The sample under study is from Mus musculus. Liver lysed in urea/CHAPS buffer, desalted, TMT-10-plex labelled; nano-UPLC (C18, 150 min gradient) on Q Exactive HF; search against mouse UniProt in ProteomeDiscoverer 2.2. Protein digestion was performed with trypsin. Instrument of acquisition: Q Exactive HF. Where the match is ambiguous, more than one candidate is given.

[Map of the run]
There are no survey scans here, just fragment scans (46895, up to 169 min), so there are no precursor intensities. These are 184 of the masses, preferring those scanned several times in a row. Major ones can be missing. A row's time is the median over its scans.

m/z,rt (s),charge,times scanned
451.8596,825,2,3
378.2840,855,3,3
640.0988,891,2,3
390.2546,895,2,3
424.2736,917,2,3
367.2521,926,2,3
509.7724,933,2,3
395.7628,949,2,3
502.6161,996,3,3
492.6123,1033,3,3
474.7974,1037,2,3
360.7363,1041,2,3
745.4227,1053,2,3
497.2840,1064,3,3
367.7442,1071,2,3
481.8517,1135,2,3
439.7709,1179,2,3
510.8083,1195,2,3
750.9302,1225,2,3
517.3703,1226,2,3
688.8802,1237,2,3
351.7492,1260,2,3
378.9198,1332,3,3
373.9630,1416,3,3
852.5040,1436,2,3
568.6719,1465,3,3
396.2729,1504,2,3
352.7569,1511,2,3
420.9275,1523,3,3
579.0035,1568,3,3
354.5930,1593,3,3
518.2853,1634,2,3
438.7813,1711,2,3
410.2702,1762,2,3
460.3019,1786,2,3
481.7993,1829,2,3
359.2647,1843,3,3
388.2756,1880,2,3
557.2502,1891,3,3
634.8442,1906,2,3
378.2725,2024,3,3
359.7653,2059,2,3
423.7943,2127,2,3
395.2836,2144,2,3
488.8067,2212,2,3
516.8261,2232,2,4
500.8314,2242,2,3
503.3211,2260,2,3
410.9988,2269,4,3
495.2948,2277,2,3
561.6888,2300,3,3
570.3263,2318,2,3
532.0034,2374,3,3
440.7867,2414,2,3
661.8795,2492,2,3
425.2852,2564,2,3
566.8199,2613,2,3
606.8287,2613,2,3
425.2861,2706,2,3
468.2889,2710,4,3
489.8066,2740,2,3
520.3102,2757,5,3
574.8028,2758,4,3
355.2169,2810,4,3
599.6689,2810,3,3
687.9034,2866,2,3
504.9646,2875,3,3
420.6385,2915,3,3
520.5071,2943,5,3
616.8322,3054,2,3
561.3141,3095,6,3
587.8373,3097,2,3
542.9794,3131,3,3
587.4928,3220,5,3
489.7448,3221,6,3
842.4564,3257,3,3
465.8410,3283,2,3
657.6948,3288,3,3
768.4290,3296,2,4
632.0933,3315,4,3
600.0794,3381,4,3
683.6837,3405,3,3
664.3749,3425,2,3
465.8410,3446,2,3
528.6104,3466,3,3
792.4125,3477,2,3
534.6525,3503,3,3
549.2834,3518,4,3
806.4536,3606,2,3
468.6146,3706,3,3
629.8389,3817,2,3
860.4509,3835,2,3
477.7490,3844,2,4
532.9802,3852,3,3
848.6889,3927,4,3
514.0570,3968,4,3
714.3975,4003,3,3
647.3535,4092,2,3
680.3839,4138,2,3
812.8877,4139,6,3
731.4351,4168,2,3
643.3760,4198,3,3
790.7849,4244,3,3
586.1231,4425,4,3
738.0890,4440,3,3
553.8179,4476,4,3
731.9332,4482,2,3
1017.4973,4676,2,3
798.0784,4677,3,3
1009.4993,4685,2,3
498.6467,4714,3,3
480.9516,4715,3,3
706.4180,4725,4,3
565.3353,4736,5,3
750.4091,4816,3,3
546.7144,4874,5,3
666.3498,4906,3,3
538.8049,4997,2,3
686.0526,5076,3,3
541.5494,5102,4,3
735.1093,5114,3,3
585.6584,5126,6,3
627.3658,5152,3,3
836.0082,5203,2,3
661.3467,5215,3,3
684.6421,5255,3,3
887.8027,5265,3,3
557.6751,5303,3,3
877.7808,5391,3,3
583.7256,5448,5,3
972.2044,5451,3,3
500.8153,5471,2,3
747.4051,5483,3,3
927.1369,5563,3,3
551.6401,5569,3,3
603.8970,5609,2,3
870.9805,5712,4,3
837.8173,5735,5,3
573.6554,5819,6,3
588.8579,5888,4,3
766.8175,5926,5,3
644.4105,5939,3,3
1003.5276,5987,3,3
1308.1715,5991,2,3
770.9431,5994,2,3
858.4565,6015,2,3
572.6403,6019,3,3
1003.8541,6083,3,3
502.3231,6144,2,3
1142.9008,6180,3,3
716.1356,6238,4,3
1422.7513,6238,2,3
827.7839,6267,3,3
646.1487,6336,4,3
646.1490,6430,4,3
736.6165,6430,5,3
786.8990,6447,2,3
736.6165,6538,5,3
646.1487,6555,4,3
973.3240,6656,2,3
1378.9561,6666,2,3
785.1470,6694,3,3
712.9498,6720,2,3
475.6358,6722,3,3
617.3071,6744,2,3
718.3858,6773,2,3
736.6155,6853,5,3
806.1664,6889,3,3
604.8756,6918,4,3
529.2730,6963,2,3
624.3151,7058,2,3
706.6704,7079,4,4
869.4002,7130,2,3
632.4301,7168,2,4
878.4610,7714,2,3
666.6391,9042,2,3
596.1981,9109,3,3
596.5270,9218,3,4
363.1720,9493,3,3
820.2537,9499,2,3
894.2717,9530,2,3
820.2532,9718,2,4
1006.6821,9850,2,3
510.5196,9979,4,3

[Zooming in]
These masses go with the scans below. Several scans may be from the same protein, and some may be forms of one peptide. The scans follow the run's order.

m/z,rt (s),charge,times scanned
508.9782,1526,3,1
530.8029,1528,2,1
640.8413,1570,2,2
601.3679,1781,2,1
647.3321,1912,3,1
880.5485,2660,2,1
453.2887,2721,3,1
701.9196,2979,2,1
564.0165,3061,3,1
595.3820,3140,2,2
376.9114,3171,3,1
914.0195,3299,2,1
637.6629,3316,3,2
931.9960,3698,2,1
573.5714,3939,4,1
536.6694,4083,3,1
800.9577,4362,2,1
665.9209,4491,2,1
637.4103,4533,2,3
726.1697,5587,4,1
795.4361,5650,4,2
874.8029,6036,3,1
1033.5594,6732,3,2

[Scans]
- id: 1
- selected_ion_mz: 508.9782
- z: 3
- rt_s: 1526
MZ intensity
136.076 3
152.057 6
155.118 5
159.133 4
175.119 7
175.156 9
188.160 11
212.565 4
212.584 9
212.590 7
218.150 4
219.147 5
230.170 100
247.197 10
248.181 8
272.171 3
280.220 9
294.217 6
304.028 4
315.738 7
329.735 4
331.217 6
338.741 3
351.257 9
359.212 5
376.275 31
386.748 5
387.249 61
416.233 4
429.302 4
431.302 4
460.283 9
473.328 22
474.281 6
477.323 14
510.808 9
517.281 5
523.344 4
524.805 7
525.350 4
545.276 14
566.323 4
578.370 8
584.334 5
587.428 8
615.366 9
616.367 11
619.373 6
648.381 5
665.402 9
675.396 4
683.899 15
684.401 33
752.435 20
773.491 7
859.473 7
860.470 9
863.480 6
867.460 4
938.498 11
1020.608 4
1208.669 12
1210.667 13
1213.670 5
Sequences that fit:
#1 (tmt)-K(tmt)ADSSTTK(tmt) | almost certain
Protein: Protein DEK (Dek, Q7TNV0)
Peak identities: 230.17 = intact tag | 387.25 = b3²⁺ | 376.28 = y1 | 752.44 = y5 | 477.32 = y2 | 938.50 = y7 | 665.40 = y4 | 587.43 = b1 | 578.37 = y3 | 773.49 = b3 | 524.81 = b6²⁺ | 474.28 = b5²⁺ | 294.22 = b1²⁺ | 648.38 = y4-NH3 | 566.32 = b7-H2O²⁺ | 867.46 = y6 | 329.74 = b2²⁺

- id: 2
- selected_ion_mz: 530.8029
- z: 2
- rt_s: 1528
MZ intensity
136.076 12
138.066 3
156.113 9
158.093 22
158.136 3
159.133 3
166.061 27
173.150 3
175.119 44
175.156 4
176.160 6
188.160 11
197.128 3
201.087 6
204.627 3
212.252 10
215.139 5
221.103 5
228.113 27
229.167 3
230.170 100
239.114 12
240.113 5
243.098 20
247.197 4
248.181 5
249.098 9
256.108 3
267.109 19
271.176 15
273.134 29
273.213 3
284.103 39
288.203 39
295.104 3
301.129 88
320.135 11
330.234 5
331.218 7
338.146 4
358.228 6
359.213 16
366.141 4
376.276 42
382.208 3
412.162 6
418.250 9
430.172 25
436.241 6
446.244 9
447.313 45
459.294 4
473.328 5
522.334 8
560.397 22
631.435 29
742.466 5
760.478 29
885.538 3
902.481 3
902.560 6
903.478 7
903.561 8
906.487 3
Sequences that fit:
#1 YHEALAK(tmt) | almost certain
Protein: Superoxide dismutase [Mn], mitochondrial (Sod2, P09671)
Peak identities: 230.17 = intact tag | 301.13 = b2 | 447.31 = y2 | 376.28 = y1 | 631.44 = y4 | 273.13 = a2 | 760.48 = y5 | 430.17 = b3 | 560.40 = y3 | 136.08 = Imm-Y | 320.14 = int(HEA-H2O) | 412.16 = b3-H2O | 742.47 = y5-H2O | 338.15 = int(HEA)

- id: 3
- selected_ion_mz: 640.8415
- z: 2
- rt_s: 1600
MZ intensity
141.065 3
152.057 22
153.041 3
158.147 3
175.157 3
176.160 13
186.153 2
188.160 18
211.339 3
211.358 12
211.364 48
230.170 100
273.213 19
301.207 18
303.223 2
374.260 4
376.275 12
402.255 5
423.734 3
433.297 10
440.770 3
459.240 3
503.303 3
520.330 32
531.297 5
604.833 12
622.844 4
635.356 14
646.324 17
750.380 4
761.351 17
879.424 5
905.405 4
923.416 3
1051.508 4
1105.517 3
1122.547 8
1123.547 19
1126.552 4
Sequences that fit:
#1 (tmt)-ATEDDSGK(tmt) | almost certain
Protein: Trans-Golgi network integral membrane protein 1 (Tgoln1, Q62313) (or a close relative)
Peak identities: 230.17 = intact tag | 520.33 = y3 | 273.21 = a1 | 301.21 = b1 | 646.32 = b4 | 761.35 = b5 | 635.36 = y4 | 376.28 = y1 | 433.30 = y2 | 879.42 = y6 | 531.30 = b3 | 402.26 = b2 | 905.41 = b7 | 750.38 = y5 | 374.26 = a2 | 503.30 = a3

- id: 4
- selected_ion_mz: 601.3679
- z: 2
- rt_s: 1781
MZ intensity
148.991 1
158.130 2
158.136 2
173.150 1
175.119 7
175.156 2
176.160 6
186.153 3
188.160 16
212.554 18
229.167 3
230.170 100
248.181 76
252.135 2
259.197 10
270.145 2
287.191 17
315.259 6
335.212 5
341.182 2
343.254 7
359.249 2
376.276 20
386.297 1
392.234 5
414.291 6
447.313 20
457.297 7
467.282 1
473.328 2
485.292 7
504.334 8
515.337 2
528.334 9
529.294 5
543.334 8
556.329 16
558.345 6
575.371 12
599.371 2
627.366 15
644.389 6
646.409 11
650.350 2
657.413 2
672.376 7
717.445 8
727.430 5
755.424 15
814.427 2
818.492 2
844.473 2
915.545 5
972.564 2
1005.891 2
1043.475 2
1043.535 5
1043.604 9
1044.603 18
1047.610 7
Sequences that fit:
#1 (tmt)-GPTAAQAK(tmt) | almost certain
Protein: Endothelial differentiation-related factor 1 (Edf1, Q9JMG1)
Peak identities: 230.17 = intact tag | 376.28 = y1 | 447.31 = y2 | 287.19 = b1 | 556.33 = b4 | 755.42 = b6 | 627.37 = b5 | 575.37 = y3 | 646.41 = y4 | 259.20 = a1 | 528.33 = a4 | 717.45 = y5 | 485.29 = b3 | 457.30 = a3 | 558.35 = y3-NH3 | 915.55 = y7 | 727.43 = a6 | 599.37 = a5 | 341.18 = int(PTAA) | 252.14 = int(PTA-H2O) | 359.25 = y1-NH3 | 818.49 = y6 | 270.15 = int(PTA) | 467.28 = b3-H2O

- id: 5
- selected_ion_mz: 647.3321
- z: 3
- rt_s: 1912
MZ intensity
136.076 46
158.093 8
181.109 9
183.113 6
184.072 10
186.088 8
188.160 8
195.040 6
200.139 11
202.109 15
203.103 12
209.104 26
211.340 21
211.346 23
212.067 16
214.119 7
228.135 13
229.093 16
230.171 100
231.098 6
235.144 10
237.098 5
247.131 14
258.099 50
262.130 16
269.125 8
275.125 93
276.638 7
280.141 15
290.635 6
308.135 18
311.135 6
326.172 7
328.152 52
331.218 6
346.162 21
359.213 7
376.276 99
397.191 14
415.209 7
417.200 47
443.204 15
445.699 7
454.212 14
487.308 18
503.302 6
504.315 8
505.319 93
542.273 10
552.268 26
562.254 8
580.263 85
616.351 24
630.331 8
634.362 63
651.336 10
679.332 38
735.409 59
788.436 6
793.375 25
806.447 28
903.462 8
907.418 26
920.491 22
Sequences that fit:
#1 HHAAYVNNLNATEEK(tmt) | almost certain
Protein: Superoxide dismutase [Mn], mitochondrial (Sod2, P09671)
Peak identities: 230.17 = intact tag | 376.28 = y1 | 505.32 = y2 | 275.13 = b2 | 580.26 = b5 | 634.36 = y3 | 735.41 = y4 | 328.15 = b3-H2O | 417.20 = b4 | 136.08 = Imm-Y | 679.33 = b6 | 806.45 = y5 | 907.42 = b8 | 552.27 = a5 | 209.10 = b4²⁺ | 793.38 = b7 | 616.35 = y3-H2O | 920.49 = y6 | 346.16 = b3 | 487.31 = y2-H2O | 229.09 = int(NN) | 443.20 = int(HAAY) | 280.14 = int(HAA) | 247.13 = a2 | 397.19 = b7²⁺ | 454.21 = b8²⁺ | 228.14 = int(NL) | 203.10 = int(TE-CO) | 200.14 = int(NL-CO) | 651.34 = a6 | 903.46 = y6-NH3 | 562.25 = b5-H2O | 186.09 = int(NA) | 158.09 = int(NA-CO) | 445.70 = b8-NH3²⁺ | 214.12 = int(VN) | 231.10 = int(TE) | 788.44 = y5-H2O | 290.64 = b5²⁺

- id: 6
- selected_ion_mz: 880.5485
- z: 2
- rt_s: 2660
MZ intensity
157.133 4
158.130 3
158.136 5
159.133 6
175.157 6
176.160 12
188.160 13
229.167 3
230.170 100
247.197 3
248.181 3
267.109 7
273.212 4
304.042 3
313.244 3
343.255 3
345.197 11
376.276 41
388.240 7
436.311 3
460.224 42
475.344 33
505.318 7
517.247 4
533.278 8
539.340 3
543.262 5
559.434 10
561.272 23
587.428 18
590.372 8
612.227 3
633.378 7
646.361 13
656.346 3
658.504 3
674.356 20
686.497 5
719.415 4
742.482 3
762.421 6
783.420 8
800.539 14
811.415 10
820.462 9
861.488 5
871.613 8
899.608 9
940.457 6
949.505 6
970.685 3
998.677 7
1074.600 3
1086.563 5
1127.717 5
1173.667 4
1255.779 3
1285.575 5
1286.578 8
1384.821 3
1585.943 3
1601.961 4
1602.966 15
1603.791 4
Sequences that fit:
#1 (tmt)-K(tmt)VNVVEQEK(tmt) | almost certain
Protein: Alpha-enolase (Eno1, P17182)
Peak identities: 230.17 = intact tag | 376.28 = y1 | 587.43 = b1 | 800.54 = b3 | 559.43 = a1 | 899.61 = b4 | 871.61 = a4 | 633.38 = y3 | 505.32 = y2 | 998.68 = b5 | 762.42 = y4 | 861.49 = y5 | 686.50 = b2 | 1127.72 = b6 | 1173.67 = y8 | 1255.78 = b7 | 1074.60 = y7 | 1384.82 = b8 | 658.50 = a2 | 970.69 = a5
Apparently also in the isolation window: (tmt)-DDTLHETEDVK(tmt), charge 2, m/z 880.46; its peaks: 460.22 = b2 | 475.34 = y2 | 561.27 = b3 | 590.37 = y3 | 674.36 = b4 | 719.42 = y4 | 811.42 = b5 | 820.46 = y5 | 940.46 = b6 | 949.51 = y6 | 1086.56 = y7 | 1285.58 = b9

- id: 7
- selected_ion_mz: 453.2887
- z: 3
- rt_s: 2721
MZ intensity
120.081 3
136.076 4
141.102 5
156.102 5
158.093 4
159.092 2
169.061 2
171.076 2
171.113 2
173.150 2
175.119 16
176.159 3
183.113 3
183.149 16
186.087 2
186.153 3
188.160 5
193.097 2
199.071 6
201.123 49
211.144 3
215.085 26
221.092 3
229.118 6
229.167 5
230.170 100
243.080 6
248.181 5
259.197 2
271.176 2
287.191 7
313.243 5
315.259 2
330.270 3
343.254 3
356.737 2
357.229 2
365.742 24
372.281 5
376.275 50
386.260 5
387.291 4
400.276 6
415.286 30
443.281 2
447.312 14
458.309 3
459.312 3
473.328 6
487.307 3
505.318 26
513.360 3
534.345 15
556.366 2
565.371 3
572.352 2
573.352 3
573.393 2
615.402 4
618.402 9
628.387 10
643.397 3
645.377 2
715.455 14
Sequences that fit:
#1 DIGK(tmt)PIEK(tmt) | almost certain
Protein: Endothelial differentiation-related factor 1 (Edf1, Q9JMG1)
Peak identities: 230.17 = intact tag | 376.28 = y1 | 201.12 = a2 | 505.32 = y2 | 715.46 = y4 | 618.40 = y3 | 229.12 = b2 | 615.40 = a4 | 487.31 = y2-H2O | 643.40 = b4 | 565.37 = y6²⁺ | 556.37 = y6-H2O²⁺

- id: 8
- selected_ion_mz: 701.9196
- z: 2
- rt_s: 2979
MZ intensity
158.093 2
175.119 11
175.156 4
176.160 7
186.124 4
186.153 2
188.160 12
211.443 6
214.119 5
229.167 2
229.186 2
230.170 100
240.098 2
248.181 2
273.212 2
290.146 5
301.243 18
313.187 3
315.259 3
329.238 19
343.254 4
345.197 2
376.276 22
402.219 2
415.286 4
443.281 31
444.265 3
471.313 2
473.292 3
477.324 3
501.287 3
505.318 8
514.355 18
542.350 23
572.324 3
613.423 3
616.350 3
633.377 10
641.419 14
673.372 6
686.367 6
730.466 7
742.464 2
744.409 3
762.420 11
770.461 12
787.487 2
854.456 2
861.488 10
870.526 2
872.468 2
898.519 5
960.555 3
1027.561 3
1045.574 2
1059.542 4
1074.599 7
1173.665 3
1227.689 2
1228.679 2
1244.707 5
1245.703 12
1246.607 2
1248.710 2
Relative to scan 6, this peptide measures about 357.26 Da lighter. Shared peaks include scan 6's y1, y2, y3, y4, y5 and y7. Shifted by that mass: scan 6's b2 to 329.24 (b1 here), b3 to 443.28 (b2 here), b4 to 542.35 (b3 here), b5 to 641.42 (b4 here), b6 to 770.46 (b5 here).
Sequences that fit:
#1 (tmt)-VNVVEQEK(tmt) | almost certain
Protein: Alpha-enolase (Eno1, P17182)
Peak identities: 230.17 = intact tag | 443.28 = b2 | 542.35 = b3 | 376.28 = y1 | 329.24 = b1 | 301.24 = a1 | 514.36 = a3 | 641.42 = b4 | 770.46 = b5 | 762.42 = y4 | 633.38 = y3 | 861.49 = y5 | 505.32 = y2 | 1074.60 = y7 | 214.12 = int(NV) | 898.52 = b6 | 186.12 = int(NV-CO) | 415.29 = a2 | 616.35 = y3-NH3 | 1027.56 = b7 | 744.41 = y4-H2O | 960.56 = y6 | 313.19 = int(NVV) | 613.42 = a4 | 870.53 = a6 | 742.46 = a5
Apparently also in the isolation window: (tmt)-DGVANVSIEDR, charge 2, m/z 702.37; its peaks: 175.12 = y1 | 290.15 = y2 | 402.22 = b2 | 501.29 = b3 | 572.32 = b4 | 686.37 = b5 | 872.47 = b7 | 1059.54 = y10

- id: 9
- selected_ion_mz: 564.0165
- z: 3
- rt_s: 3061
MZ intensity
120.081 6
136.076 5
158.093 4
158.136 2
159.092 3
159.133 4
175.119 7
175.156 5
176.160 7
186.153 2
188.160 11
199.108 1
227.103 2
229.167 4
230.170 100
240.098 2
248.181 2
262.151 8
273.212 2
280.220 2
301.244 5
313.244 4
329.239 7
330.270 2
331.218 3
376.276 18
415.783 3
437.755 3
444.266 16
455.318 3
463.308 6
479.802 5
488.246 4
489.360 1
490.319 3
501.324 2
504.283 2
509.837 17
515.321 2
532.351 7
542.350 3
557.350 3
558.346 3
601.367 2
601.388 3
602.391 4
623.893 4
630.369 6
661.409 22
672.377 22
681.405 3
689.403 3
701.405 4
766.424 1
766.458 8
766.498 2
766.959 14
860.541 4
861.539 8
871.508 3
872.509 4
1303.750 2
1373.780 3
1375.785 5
Sequences that fit:
#1 (tmt)-VDLDK(tmt)PTSK(tmt) | almost certain
Protein: Trans-Golgi network integral membrane protein 1 (Tgoln1, Q62313) (or a close relative)
Peak identities: 230.17 = intact tag | 661.41 = y4 | 672.38 = b4 | 376.28 = y1 | 509.84 = y5²⁺ | 444.27 = b2 | 329.24 = b1 | 463.31 = y2 | 301.24 = a1 | 701.41 = int(DLDK(tmt)) | 623.89 = y7²⁺ | 681.41 = y8²⁺ | 557.35 = b3 | 558.35 = prec-NH3³⁺ | 515.32 = b5²⁺ | 501.32 = y5-NH3²⁺

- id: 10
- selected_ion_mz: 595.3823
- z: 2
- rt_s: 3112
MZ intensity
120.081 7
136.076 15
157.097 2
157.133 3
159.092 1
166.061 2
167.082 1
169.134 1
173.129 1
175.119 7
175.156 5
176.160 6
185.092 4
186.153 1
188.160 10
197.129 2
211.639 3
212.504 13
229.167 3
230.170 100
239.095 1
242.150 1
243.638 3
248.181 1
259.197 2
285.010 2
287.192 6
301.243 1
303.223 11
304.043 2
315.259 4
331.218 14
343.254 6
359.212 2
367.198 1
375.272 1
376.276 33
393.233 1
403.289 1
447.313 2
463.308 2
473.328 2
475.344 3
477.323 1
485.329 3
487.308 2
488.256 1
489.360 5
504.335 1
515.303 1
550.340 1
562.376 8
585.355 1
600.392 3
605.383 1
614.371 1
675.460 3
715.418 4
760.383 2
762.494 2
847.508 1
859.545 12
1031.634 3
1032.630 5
Sequences that fit:
#1 (tmt)-TPSLSVK(tmt) | almost certain
Protein: G protein-regulated inducer of neurite outgrowth 3 (Gprin3, Q8BWS5)
Peak identities: 230.17 = intact tag | 376.28 = y1 | 331.22 = b1 | 859.55 = y6 | 303.22 = a1 | 562.38 = y3 | 715.42 = b5 | 475.34 = y2 | 675.46 = y4 | 762.49 = y5 | 487.31 = a3 | 515.30 = b3

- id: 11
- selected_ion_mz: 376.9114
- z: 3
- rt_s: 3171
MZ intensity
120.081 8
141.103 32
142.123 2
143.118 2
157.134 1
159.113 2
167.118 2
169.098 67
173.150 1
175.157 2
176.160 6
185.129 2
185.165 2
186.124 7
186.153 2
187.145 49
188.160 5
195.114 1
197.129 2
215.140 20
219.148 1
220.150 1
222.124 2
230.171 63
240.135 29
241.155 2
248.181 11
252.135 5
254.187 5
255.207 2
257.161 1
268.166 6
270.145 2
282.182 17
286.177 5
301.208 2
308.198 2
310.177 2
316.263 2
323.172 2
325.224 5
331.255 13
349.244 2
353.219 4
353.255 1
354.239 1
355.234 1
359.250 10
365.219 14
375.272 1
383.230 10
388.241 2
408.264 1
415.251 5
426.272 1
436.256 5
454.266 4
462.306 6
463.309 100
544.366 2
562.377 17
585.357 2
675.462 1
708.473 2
Sequences that fit:
#1 TIAPALVSK(tmt) | almost certain
Protein: Alpha-enolase (Eno1, P17182)
Peak identities: 463.31 = y2 | 169.10 = int(AP) | 230.17 = intact tag | 187.15 = a2 | 141.10 = int(AP-CO) | 240.14 = int(APA) | 215.14 = b2 | 562.38 = y3 | 282.18 = int(IAP) | 365.22 = b4-H2O | 383.23 = b4 | 359.25 = y1-NH3 | 268.17 = b3-H2O | 436.26 = b5-H2O | 286.18 = b3 | 454.27 = b5 | 353.22 = int(IAPA) | 185.13 = int(IA) | 197.13 = b2-H2O | 544.37 = y3-H2O | 426.27 = a5 | 675.46 = y4 | 157.13 = int(IA-CO) | 355.23 = a4

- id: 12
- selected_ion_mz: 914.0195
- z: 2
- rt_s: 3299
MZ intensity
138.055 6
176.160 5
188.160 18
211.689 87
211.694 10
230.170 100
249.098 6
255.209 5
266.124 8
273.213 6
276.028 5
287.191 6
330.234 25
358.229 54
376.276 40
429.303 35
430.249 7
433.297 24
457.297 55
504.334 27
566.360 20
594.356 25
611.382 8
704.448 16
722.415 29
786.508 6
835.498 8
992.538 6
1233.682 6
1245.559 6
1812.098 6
Sequences that fit:
#1 (tmt)-GAVHQLC(cam)QSLAGK(tmt) | almost certain
Protein: Dihydropteridine reductase (Qdpr, Q8BVI4)
Peak identities: 230.17 = intact tag | 457.30 = b3 | 358.23 = b2 | 376.28 = y1 | 429.30 = a3 | 722.42 = b5 | 504.33 = y3 | 330.23 = a2 | 594.36 = b4 | 433.30 = y2 | 566.36 = a4 | 704.45 = y5 | 835.50 = b6 | 266.12 = int(HQ) | 1233.68 = y9 | 992.54 = y7 | 287.19 = b1

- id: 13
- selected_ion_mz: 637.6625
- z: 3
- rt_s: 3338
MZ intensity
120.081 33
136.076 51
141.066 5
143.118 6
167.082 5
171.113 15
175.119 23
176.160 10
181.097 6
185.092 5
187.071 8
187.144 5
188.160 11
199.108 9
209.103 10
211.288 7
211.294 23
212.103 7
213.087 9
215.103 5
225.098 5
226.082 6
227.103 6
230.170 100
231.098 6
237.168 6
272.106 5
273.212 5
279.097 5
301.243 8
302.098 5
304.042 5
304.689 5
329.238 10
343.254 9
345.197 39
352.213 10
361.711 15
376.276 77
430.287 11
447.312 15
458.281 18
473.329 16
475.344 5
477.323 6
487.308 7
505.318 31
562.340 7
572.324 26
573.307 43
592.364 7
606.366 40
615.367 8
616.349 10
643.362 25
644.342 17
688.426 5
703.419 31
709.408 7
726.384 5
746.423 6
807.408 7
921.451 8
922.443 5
Sequences that fit:
#1 (tmt)-DIN(deam)AYNGETPTEK(tmt) | more likely than not
#2 (tmt)-DINAYN(deam)GETPTEK(tmt) | less likely
Protein: Peroxiredoxin-6 (Prdx6, O08709)
Peak identities for the leading candidate: 230.17 = intact tag | 376.28 = y1 | 136.08 = Imm-Y | 573.31 = b3 | 606.37 = y3 | 345.20 = b1 | 703.42 = y4 | 505.32 = y2 | 458.28 = b2 | 644.34 = b4 | 171.11 = int(TP-CO) | 430.29 = a2 | 616.35 = a4 | 352.21 = y4²⁺ | 199.11 = int(TP) | 213.09 = int(ET-H2O) | 921.45 = b6 | 187.07 = int(N(deam)A) | 807.41 = b5 | 487.31 = y2-H2O | 181.10 = int(TP-H2O) | 231.10 = int(ET)

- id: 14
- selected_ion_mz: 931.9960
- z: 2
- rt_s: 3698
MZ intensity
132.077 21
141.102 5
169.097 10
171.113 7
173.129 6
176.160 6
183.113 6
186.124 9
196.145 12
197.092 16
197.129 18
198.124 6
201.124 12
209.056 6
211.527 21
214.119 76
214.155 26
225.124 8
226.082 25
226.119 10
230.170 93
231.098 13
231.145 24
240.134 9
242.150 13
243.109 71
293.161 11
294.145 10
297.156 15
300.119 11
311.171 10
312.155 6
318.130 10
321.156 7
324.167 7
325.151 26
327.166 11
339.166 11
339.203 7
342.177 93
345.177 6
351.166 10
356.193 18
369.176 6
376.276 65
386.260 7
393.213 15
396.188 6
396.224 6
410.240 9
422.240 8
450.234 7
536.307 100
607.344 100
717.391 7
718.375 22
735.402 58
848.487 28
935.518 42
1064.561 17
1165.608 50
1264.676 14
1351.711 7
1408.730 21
Sequences that fit:
#1 VNQIGSVTESLQAC(cam)K(tmt) | highly likely
#2 VNQIGSVTESIQAC(cam)K(tmt) | less likely
Protein: Alpha-enolase (Eno1, P17182) (or a close relative)
Peak identities for the leading candidate: 536.31 = y2 | 607.34 = y3 | 230.17 = intact tag | 342.18 = b3 | 214.12 = b2 | 243.11 = int(NQ) | 376.28 = y1 | 735.40 = y4 | 1165.61 = y8 | 935.52 = y6 | 848.49 = y5 | 325.15 = b3-NH3 | 214.16 = int(QI-CO) | 718.38 = y4-NH3 | 1408.73 = y11 | 356.19 = int(NQI) | 1064.56 = y7 | 197.09 = b2-NH3 | 1264.68 = y9 | 231.10 = int(TE) | 242.15 = int(QI) | 201.12 = int(VT) | 300.12 = int(TES-H2O) | 318.13 = int(TES) | 186.12 = a2 | 1351.71 = y10 | 717.39 = y4-H2O | 324.17 = b3-H2O | 171.11 = int(IG) | 345.18 = int(GSVT) | 173.13 = int(VT-CO) | 183.11 = int(VT-H2O)

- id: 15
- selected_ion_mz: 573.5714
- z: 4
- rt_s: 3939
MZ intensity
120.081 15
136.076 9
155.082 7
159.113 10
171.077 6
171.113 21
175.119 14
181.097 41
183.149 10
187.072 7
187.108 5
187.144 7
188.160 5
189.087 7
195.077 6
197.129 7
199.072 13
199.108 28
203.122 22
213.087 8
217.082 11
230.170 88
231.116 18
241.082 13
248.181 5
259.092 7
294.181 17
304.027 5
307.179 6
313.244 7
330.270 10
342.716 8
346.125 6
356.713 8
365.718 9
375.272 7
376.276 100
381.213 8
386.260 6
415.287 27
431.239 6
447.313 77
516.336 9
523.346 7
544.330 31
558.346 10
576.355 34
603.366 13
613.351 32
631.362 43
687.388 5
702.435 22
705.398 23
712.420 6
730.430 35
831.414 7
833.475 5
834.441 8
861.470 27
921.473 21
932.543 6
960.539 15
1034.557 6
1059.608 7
Sequences that fit:
#1 K(tmt)GESVMVVPTLSEEEAK(tmt) | almost certain
Protein: Peroxiredoxin-6 (Prdx6, O08709)
Peak identities: 376.28 = y1 | 230.17 = intact tag | 447.31 = y2 | 631.36 = b4 | 181.10 = int(PT-H2O) | 730.43 = b5 | 576.36 = y3 | 613.35 = b4-H2O | 544.33 = b3 | 199.11 = int(PT) | 861.47 = b6 | 415.29 = b2 | 705.40 = y4 | 203.12 = int(VM-CO) | 702.44 = a5 | 921.47 = y6 | 171.11 = int(PT-CO) | 231.12 = int(VM) | 960.54 = b7 | 199.07 = int(ES-H2O) | 603.37 = a4 | 241.08 = int(EE-H2O) | 217.08 = int(ES) | 159.11 = int(SV-CO) | 330.27 = a1 | 558.35 = y3-H2O | 516.34 = a3 | 365.72 = b5²⁺ | 834.44 = y5 | 356.71 = b5-H2O²⁺ | 1059.61 = b8 | 259.09 = int(EE) | 197.13 = int(VP) | 189.09 = int(ES-CO) | 187.07 = int(GE) | 932.54 = a7 | 712.42 = b5-H2O | 307.18 = b4-H2O²⁺ | 1034.56 = y7 | 431.24 = b6²⁺ | 346.13 = int(SEE) | 833.48 = a6 | 687.39 = y4-H2O | 187.11 = int(SV)

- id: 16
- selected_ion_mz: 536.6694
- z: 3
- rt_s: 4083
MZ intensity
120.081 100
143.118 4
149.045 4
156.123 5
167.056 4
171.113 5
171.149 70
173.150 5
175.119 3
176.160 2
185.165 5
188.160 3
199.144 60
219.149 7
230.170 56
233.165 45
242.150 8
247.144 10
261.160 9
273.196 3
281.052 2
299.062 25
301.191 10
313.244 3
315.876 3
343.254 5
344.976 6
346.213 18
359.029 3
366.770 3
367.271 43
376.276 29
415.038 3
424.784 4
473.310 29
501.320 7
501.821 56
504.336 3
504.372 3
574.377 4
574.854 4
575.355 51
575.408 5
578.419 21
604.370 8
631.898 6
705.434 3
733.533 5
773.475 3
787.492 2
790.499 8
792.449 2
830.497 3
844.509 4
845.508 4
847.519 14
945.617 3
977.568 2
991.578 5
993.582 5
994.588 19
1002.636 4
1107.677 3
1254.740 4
Sequences that fit:
#1 VVFIFGPDK(tmt)K(tmt) | almost certain
Protein: Peroxiredoxin-6 (Prdx6, O08709)
Peak identities: 120.08 = Imm-F | 171.15 = a2 | 199.14 = b2 | 501.82 = y5²⁺ | 230.17 = intact tag | 575.36 = y6²⁺ | 233.17 = int(FI-CO) | 367.27 = y2²⁺ | 376.28 = y1 | 473.31 = y4²⁺ | 346.21 = b3 | 247.14 = int(VF) | 261.16 = int(FI) | 219.15 = int(VF-CO) | 631.90 = y7²⁺ | 733.53 = y2 | 424.78 = y3²⁺ | 1002.64 = y5 | 705.43 = y8²⁺ | 945.62 = y4

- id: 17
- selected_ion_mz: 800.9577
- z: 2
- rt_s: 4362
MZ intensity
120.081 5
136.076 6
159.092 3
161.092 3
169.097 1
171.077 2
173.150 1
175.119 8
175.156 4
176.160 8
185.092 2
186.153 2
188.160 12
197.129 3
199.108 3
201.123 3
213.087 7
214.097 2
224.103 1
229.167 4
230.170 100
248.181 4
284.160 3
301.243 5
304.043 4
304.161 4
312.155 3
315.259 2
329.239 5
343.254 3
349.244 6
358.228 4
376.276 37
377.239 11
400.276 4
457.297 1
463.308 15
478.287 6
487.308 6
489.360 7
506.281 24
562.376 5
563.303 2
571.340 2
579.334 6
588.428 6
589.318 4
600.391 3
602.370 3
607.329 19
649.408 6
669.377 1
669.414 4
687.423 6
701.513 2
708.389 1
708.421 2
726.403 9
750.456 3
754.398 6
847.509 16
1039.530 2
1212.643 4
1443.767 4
Sequences that fit:
#1 (tmt)-FETFPTSVSK(tmt) | highly likely
Protein: UDP-glucuronosyltransferase 2B17 (Ugt2b17, P17717)
Peak identities: 230.17 = intact tag | 376.28 = y1 | 506.28 = b2 | 607.33 = b3 | 847.51 = y6 | 463.31 = y2 | 377.24 = b1 | 726.40 = a4 | 349.24 = a1 | 754.40 = b4 | 579.33 = a3 | 478.29 = a2 | 649.41 = y4 | 120.08 = Imm-F | 562.38 = y3 | 589.32 = b3-H2O | 750.46 = y5 | 1039.53 = b7

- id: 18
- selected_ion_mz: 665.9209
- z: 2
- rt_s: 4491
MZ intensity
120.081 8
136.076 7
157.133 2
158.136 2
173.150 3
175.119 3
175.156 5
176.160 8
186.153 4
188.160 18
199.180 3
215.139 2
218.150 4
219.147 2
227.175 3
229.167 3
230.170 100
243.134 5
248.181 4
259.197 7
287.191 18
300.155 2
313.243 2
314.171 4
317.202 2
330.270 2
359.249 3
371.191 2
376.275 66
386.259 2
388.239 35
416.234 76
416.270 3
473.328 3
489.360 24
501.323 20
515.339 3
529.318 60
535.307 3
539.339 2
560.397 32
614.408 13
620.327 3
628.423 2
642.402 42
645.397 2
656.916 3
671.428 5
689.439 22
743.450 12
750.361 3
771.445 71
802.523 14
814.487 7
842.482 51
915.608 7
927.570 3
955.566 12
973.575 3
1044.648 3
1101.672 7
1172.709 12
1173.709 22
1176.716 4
Sequences that fit:
#1 (tmt)-GELLEAIK(tmt) | almost certain
Protein: Superoxide dismutase [Mn], mitochondrial (Sod2, P09671)
Peak identities: 230.17 = intact tag | 416.23 = b2 | 771.45 = b5 | 376.28 = y1 | 529.32 = b3 | 842.48 = b6 | 642.40 = b4 | 388.24 = a2 | 560.40 = y3 | 489.36 = y2 | 689.44 = y4 | 501.32 = a3 | 287.19 = b1 | 802.52 = y5 | 614.41 = a4 | 955.57 = b7 | 743.45 = a5 | 915.61 = y6 | 259.20 = a1 | 814.49 = a6 | 671.43 = y4-H2O | 243.13 = int(EL) | 314.17 = int(LEA) | 1044.65 = y7 | 927.57 = a7 | 199.18 = int(LL-CO) | 227.18 = int(LL) | 656.92 = prec-H2O²⁺ | 359.25 = y1-NH3 | 215.14 = int(EL-CO)

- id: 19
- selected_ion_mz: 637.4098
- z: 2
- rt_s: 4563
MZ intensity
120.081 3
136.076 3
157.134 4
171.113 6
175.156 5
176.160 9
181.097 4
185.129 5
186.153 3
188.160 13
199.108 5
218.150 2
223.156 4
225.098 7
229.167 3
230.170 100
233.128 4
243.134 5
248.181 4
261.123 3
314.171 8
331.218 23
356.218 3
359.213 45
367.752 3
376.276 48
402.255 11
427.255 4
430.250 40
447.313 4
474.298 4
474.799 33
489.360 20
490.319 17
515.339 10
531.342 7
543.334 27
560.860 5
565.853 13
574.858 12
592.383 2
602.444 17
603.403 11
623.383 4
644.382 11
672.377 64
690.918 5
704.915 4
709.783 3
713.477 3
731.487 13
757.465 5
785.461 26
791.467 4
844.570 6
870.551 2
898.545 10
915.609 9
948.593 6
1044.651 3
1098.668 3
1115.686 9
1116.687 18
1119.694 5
Sequences that fit:
#1 (tmt)-EALELLK(tmt) | more likely than not
#2 (tmt)-EALELIK(tmt) | less likely
Protein: Alpha-enolase (Eno1, P17182) (or a close relative)
Peak identities for the leading candidate: 230.17 = intact tag | 672.38 = b4 | 376.28 = y1 | 359.21 = b1 | 430.25 = b2 | 543.33 = b3 | 785.46 = b5 | 331.22 = a1 | 489.36 = y2 | 602.44 = y3 | 731.49 = y4 | 402.26 = a2 | 644.38 = a4 | 898.55 = b6 | 515.34 = a3 | 915.61 = y6 | 314.17 = int(ALE) | 844.57 = y5 | 243.13 = int(LE) | 185.13 = int(AL) | 757.47 = a5 | 157.13 = int(AL-CO) | 427.26 = int(ALEL) | 713.48 = y4-H2O | 356.22 = int(LEL) | 870.55 = a6

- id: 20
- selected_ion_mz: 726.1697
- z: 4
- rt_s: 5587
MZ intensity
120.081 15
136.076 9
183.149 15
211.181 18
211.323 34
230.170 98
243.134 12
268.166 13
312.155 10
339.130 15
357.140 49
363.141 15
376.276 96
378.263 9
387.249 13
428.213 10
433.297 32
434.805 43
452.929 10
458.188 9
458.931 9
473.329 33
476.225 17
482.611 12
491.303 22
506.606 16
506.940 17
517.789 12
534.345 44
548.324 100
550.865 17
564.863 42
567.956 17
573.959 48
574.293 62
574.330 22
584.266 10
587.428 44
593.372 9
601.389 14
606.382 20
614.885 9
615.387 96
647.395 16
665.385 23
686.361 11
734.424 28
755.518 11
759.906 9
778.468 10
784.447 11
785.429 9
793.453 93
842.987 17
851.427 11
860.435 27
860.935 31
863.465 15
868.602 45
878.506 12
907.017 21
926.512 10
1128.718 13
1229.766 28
Sequences that fit:
#1 (tmt)-K(tmt)PALPYTPGSDVAGIIESVGDK(tmt) | almost certain
Protein: Quinone oxidoreductase (Cryz, P47199)
Peak identities: 548.32 = y3 | 230.17 = intact tag | 376.28 = y1 | 615.39 = b7²⁺ | 793.45 = b11²⁺ | 357.14 = int(PGSD) | 868.60 = b4 | 587.43 = b1 | 434.81 = b4²⁺ | 564.86 = b6²⁺ | 1229.77 = b7 | 734.42 = y5 | 491.30 = y2 | 907.02 = b14²⁺ | 606.38 = b7-H2O²⁺ | 842.99 = b12²⁺ | 647.40 = y4 | 863.47 = y6 | 1128.72 = b6 | 878.51 = b13²⁺ | 243.13 = int(IE) | 784.45 = b11-H2O²⁺ | 755.52 = b3 | 378.26 = b3²⁺ | 136.08 = Imm-Y

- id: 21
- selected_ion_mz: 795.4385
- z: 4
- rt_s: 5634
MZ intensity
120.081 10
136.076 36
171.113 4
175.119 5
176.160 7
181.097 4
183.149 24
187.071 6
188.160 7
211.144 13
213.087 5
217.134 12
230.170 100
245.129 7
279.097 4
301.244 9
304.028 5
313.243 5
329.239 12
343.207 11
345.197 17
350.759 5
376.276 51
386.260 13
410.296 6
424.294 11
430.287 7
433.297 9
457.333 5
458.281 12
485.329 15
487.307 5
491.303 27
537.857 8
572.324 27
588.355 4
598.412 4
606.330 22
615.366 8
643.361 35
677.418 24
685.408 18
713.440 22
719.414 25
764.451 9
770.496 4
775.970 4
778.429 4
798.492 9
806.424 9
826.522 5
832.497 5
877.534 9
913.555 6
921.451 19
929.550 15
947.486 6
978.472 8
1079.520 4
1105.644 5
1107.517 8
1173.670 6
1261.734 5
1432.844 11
Sequences that fit:
#1 (tmt)-DINAYN(deam)GETPTEK(tmt)LPFPIIDDK(tmt) | highly likely
Protein: Peroxiredoxin-6 (Prdx6, O08709)
Peak identities: 230.17 = intact tag | 376.28 = y1 | 136.08 = Imm-Y | 643.36 = b4 | 572.32 = b3 | 491.30 = y2 | 719.41 = y4 | 183.15 = int(LP-CO) | 606.33 = y3 | 921.45 = b6 | 685.41 = int(PTEK(tmt)) | 345.20 = b1 | 929.55 = y6 | 211.14 = int(LP) | 458.28 = b2 | 217.13 = int(PF-CO) | 120.08 = Imm-F | 798.49 = int(PTEK(tmt)L) | 806.42 = b5 | 615.37 = a4 | 978.47 = b7 | 1107.52 = b8 | 245.13 = int(PF) | 430.29 = a2 | 1173.67 = y8 | 187.07 = int(GE) | 487.31 = int(EK(tmt)) | 832.50 = y5 | 279.10 = int(YN(deam)) | 588.36 = int(TEK(tmt)) | 1079.52 = a8 | 778.43 = a5

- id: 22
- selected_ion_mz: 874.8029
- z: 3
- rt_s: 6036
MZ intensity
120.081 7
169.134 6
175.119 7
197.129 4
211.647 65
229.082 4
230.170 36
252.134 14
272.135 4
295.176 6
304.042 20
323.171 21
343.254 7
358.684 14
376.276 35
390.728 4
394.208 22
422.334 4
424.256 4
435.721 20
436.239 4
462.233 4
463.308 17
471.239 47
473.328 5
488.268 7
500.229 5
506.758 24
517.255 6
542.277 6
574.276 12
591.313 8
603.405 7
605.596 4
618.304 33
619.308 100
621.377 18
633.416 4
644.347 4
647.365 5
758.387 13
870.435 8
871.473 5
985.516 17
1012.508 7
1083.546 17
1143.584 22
Sequences that fit:
#1 (tmt)-NSGMPPGAAAIAVLPVTLDTPMNR | highly likely
Protein: Dihydropteridine reductase (Qdpr, Q8BVI4)
Peak identities: 619.31 = b4 | 471.24 = b3-NH3 | 230.17 = intact tag | 618.30 = y5 | 1143.58 = y10 | 394.21 = int(PPGAA) | 323.17 = int(PPGA) | 1083.55 = b10 | 252.13 = int(PPG) | 591.31 = a4 | 870.44 = b7 | 1012.51 = b9 | 488.27 = b3 | 175.12 = y1 | 517.26 = y4 | 500.23 = y4-NH3 | 272.14 = y2-NH3

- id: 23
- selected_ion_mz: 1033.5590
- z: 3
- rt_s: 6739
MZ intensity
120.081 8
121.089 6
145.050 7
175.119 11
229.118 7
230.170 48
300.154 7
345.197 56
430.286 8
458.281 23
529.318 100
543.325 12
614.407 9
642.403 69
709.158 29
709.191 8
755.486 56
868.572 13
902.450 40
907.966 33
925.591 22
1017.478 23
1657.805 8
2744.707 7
Sequences that fit:
#1 (tmt)-DLAILLGMLDPVEK(tmt)DDNNMPVTAR | almost certain
Protein: Peroxiredoxin-6 (Prdx6, O08709)
Peak identities: 529.32 = b3 | 642.40 = b4 | 345.20 = b1 | 755.49 = b5 | 230.17 = intact tag | 902.45 = y8 | 907.97 = y14²⁺ | 1017.48 = y9 | 458.28 = b2 | 925.59 = b7 | 868.57 = b6 | 543.33 = y5 | 175.12 = y1 | 614.41 = a4 | 430.29 = a2 | 229.12 = int(LD)

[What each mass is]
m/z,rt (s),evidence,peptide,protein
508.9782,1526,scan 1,(tmt)-K(tmt)ADSSTTK(tmt),Dek
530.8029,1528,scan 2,YHEALAK(tmt),Sod2
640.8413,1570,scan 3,(tmt)-ATEDDSGK(tmt),Tgoln1 (or a close relative)
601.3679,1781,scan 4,(tmt)-GPTAAQAK(tmt),Edf1
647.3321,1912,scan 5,HHAAYVNNLNATEEK(tmt),Sod2
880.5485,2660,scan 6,(tmt)-K(tmt)VNVVEQEK(tmt),Eno1
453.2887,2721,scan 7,DIGK(tmt)PIEK(tmt),Edf1
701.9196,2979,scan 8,(tmt)-VNVVEQEK(tmt),Eno1
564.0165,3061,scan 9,(tmt)-VDLDK(tmt)PTSK(tmt),Tgoln1 (or a close relative)
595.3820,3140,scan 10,(tmt)-TPSLSVK(tmt),Gprin3
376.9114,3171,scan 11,TIAPALVSK(tmt),Eno1
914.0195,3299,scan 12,(tmt)-GAVHQLC(cam)QSLAGK(tmt),Qdpr
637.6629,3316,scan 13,(tmt)-DIN(deam)AYNGETPTEK(tmt) (site uncertain),Prdx6
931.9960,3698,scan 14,VNQIGSVTESLQAC(cam)K(tmt),Eno1 (or a close relative)
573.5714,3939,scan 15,K(tmt)GESVMVVPTLSEEEAK(tmt),Prdx6
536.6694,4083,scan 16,VVFIFGPDK(tmt)K(tmt),Prdx6
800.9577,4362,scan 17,(tmt)-FETFPTSVSK(tmt),Ugt2b17
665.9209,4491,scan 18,(tmt)-GELLEAIK(tmt),Sod2
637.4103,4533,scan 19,(tmt)-EALELLK(tmt) (I or L uncertain),Eno1 (or a close relative)
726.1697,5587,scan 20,(tmt)-K(tmt)PALPYTPGSDVAGIIESVGDK(tmt),Cryz
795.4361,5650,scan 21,(tmt)-DINAYN(deam)GETPTEK(tmt)LPFPIIDDK(tmt),Prdx6
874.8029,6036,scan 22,(tmt)-NSGMPPGAAAIAVLPVTLDTPMNR,Qdpr
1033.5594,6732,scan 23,(tmt)-DLAILLGMLDPVEK(tmt)DDNNMPVTAR,Prdx6

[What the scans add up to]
- Scans 2, 5 and 18: 3 peptides of Superoxide dismutase [Mn], mitochondrial (Sod2, P09671). These scans cover residues 54-75 and 115-122 of its 222 residues.
- Scans 3 and 9: 2 peptides of Trans-Golgi network integral membrane protein 1 (Tgoln1, Q62313). These scans cover residues 161-168 and 172-180 of its 353 residues. Each could also come from a close relative.
- Scans 4 and 7: 2 peptides of Endothelial differentiation-related factor 1 (Edf1, Q9JMG1). These scans cover residues 16-23 and 136-143 of its 148 residues.
- Scans 6, 8, 11, 14 and 19: 5 peptides of Alpha-enolase (Eno1, P17182). These scans cover residues 72-89, 222-228 and 344-358 of its 434 residues. 2 of the peptides could also come from a close relative.
- Scans 12 and 22: 2 peptides of Dihydropteridine reductase (Qdpr, Q8BVI4). These scans cover residues 152-188 of its 241 residues.
- Scans 13, 15, 16, 21 and 23: 5 peptides of Peroxiredoxin-6 (Prdx6, O08709). These scans cover residues 85-106, 109-142 and 183-199 of its 224 residues.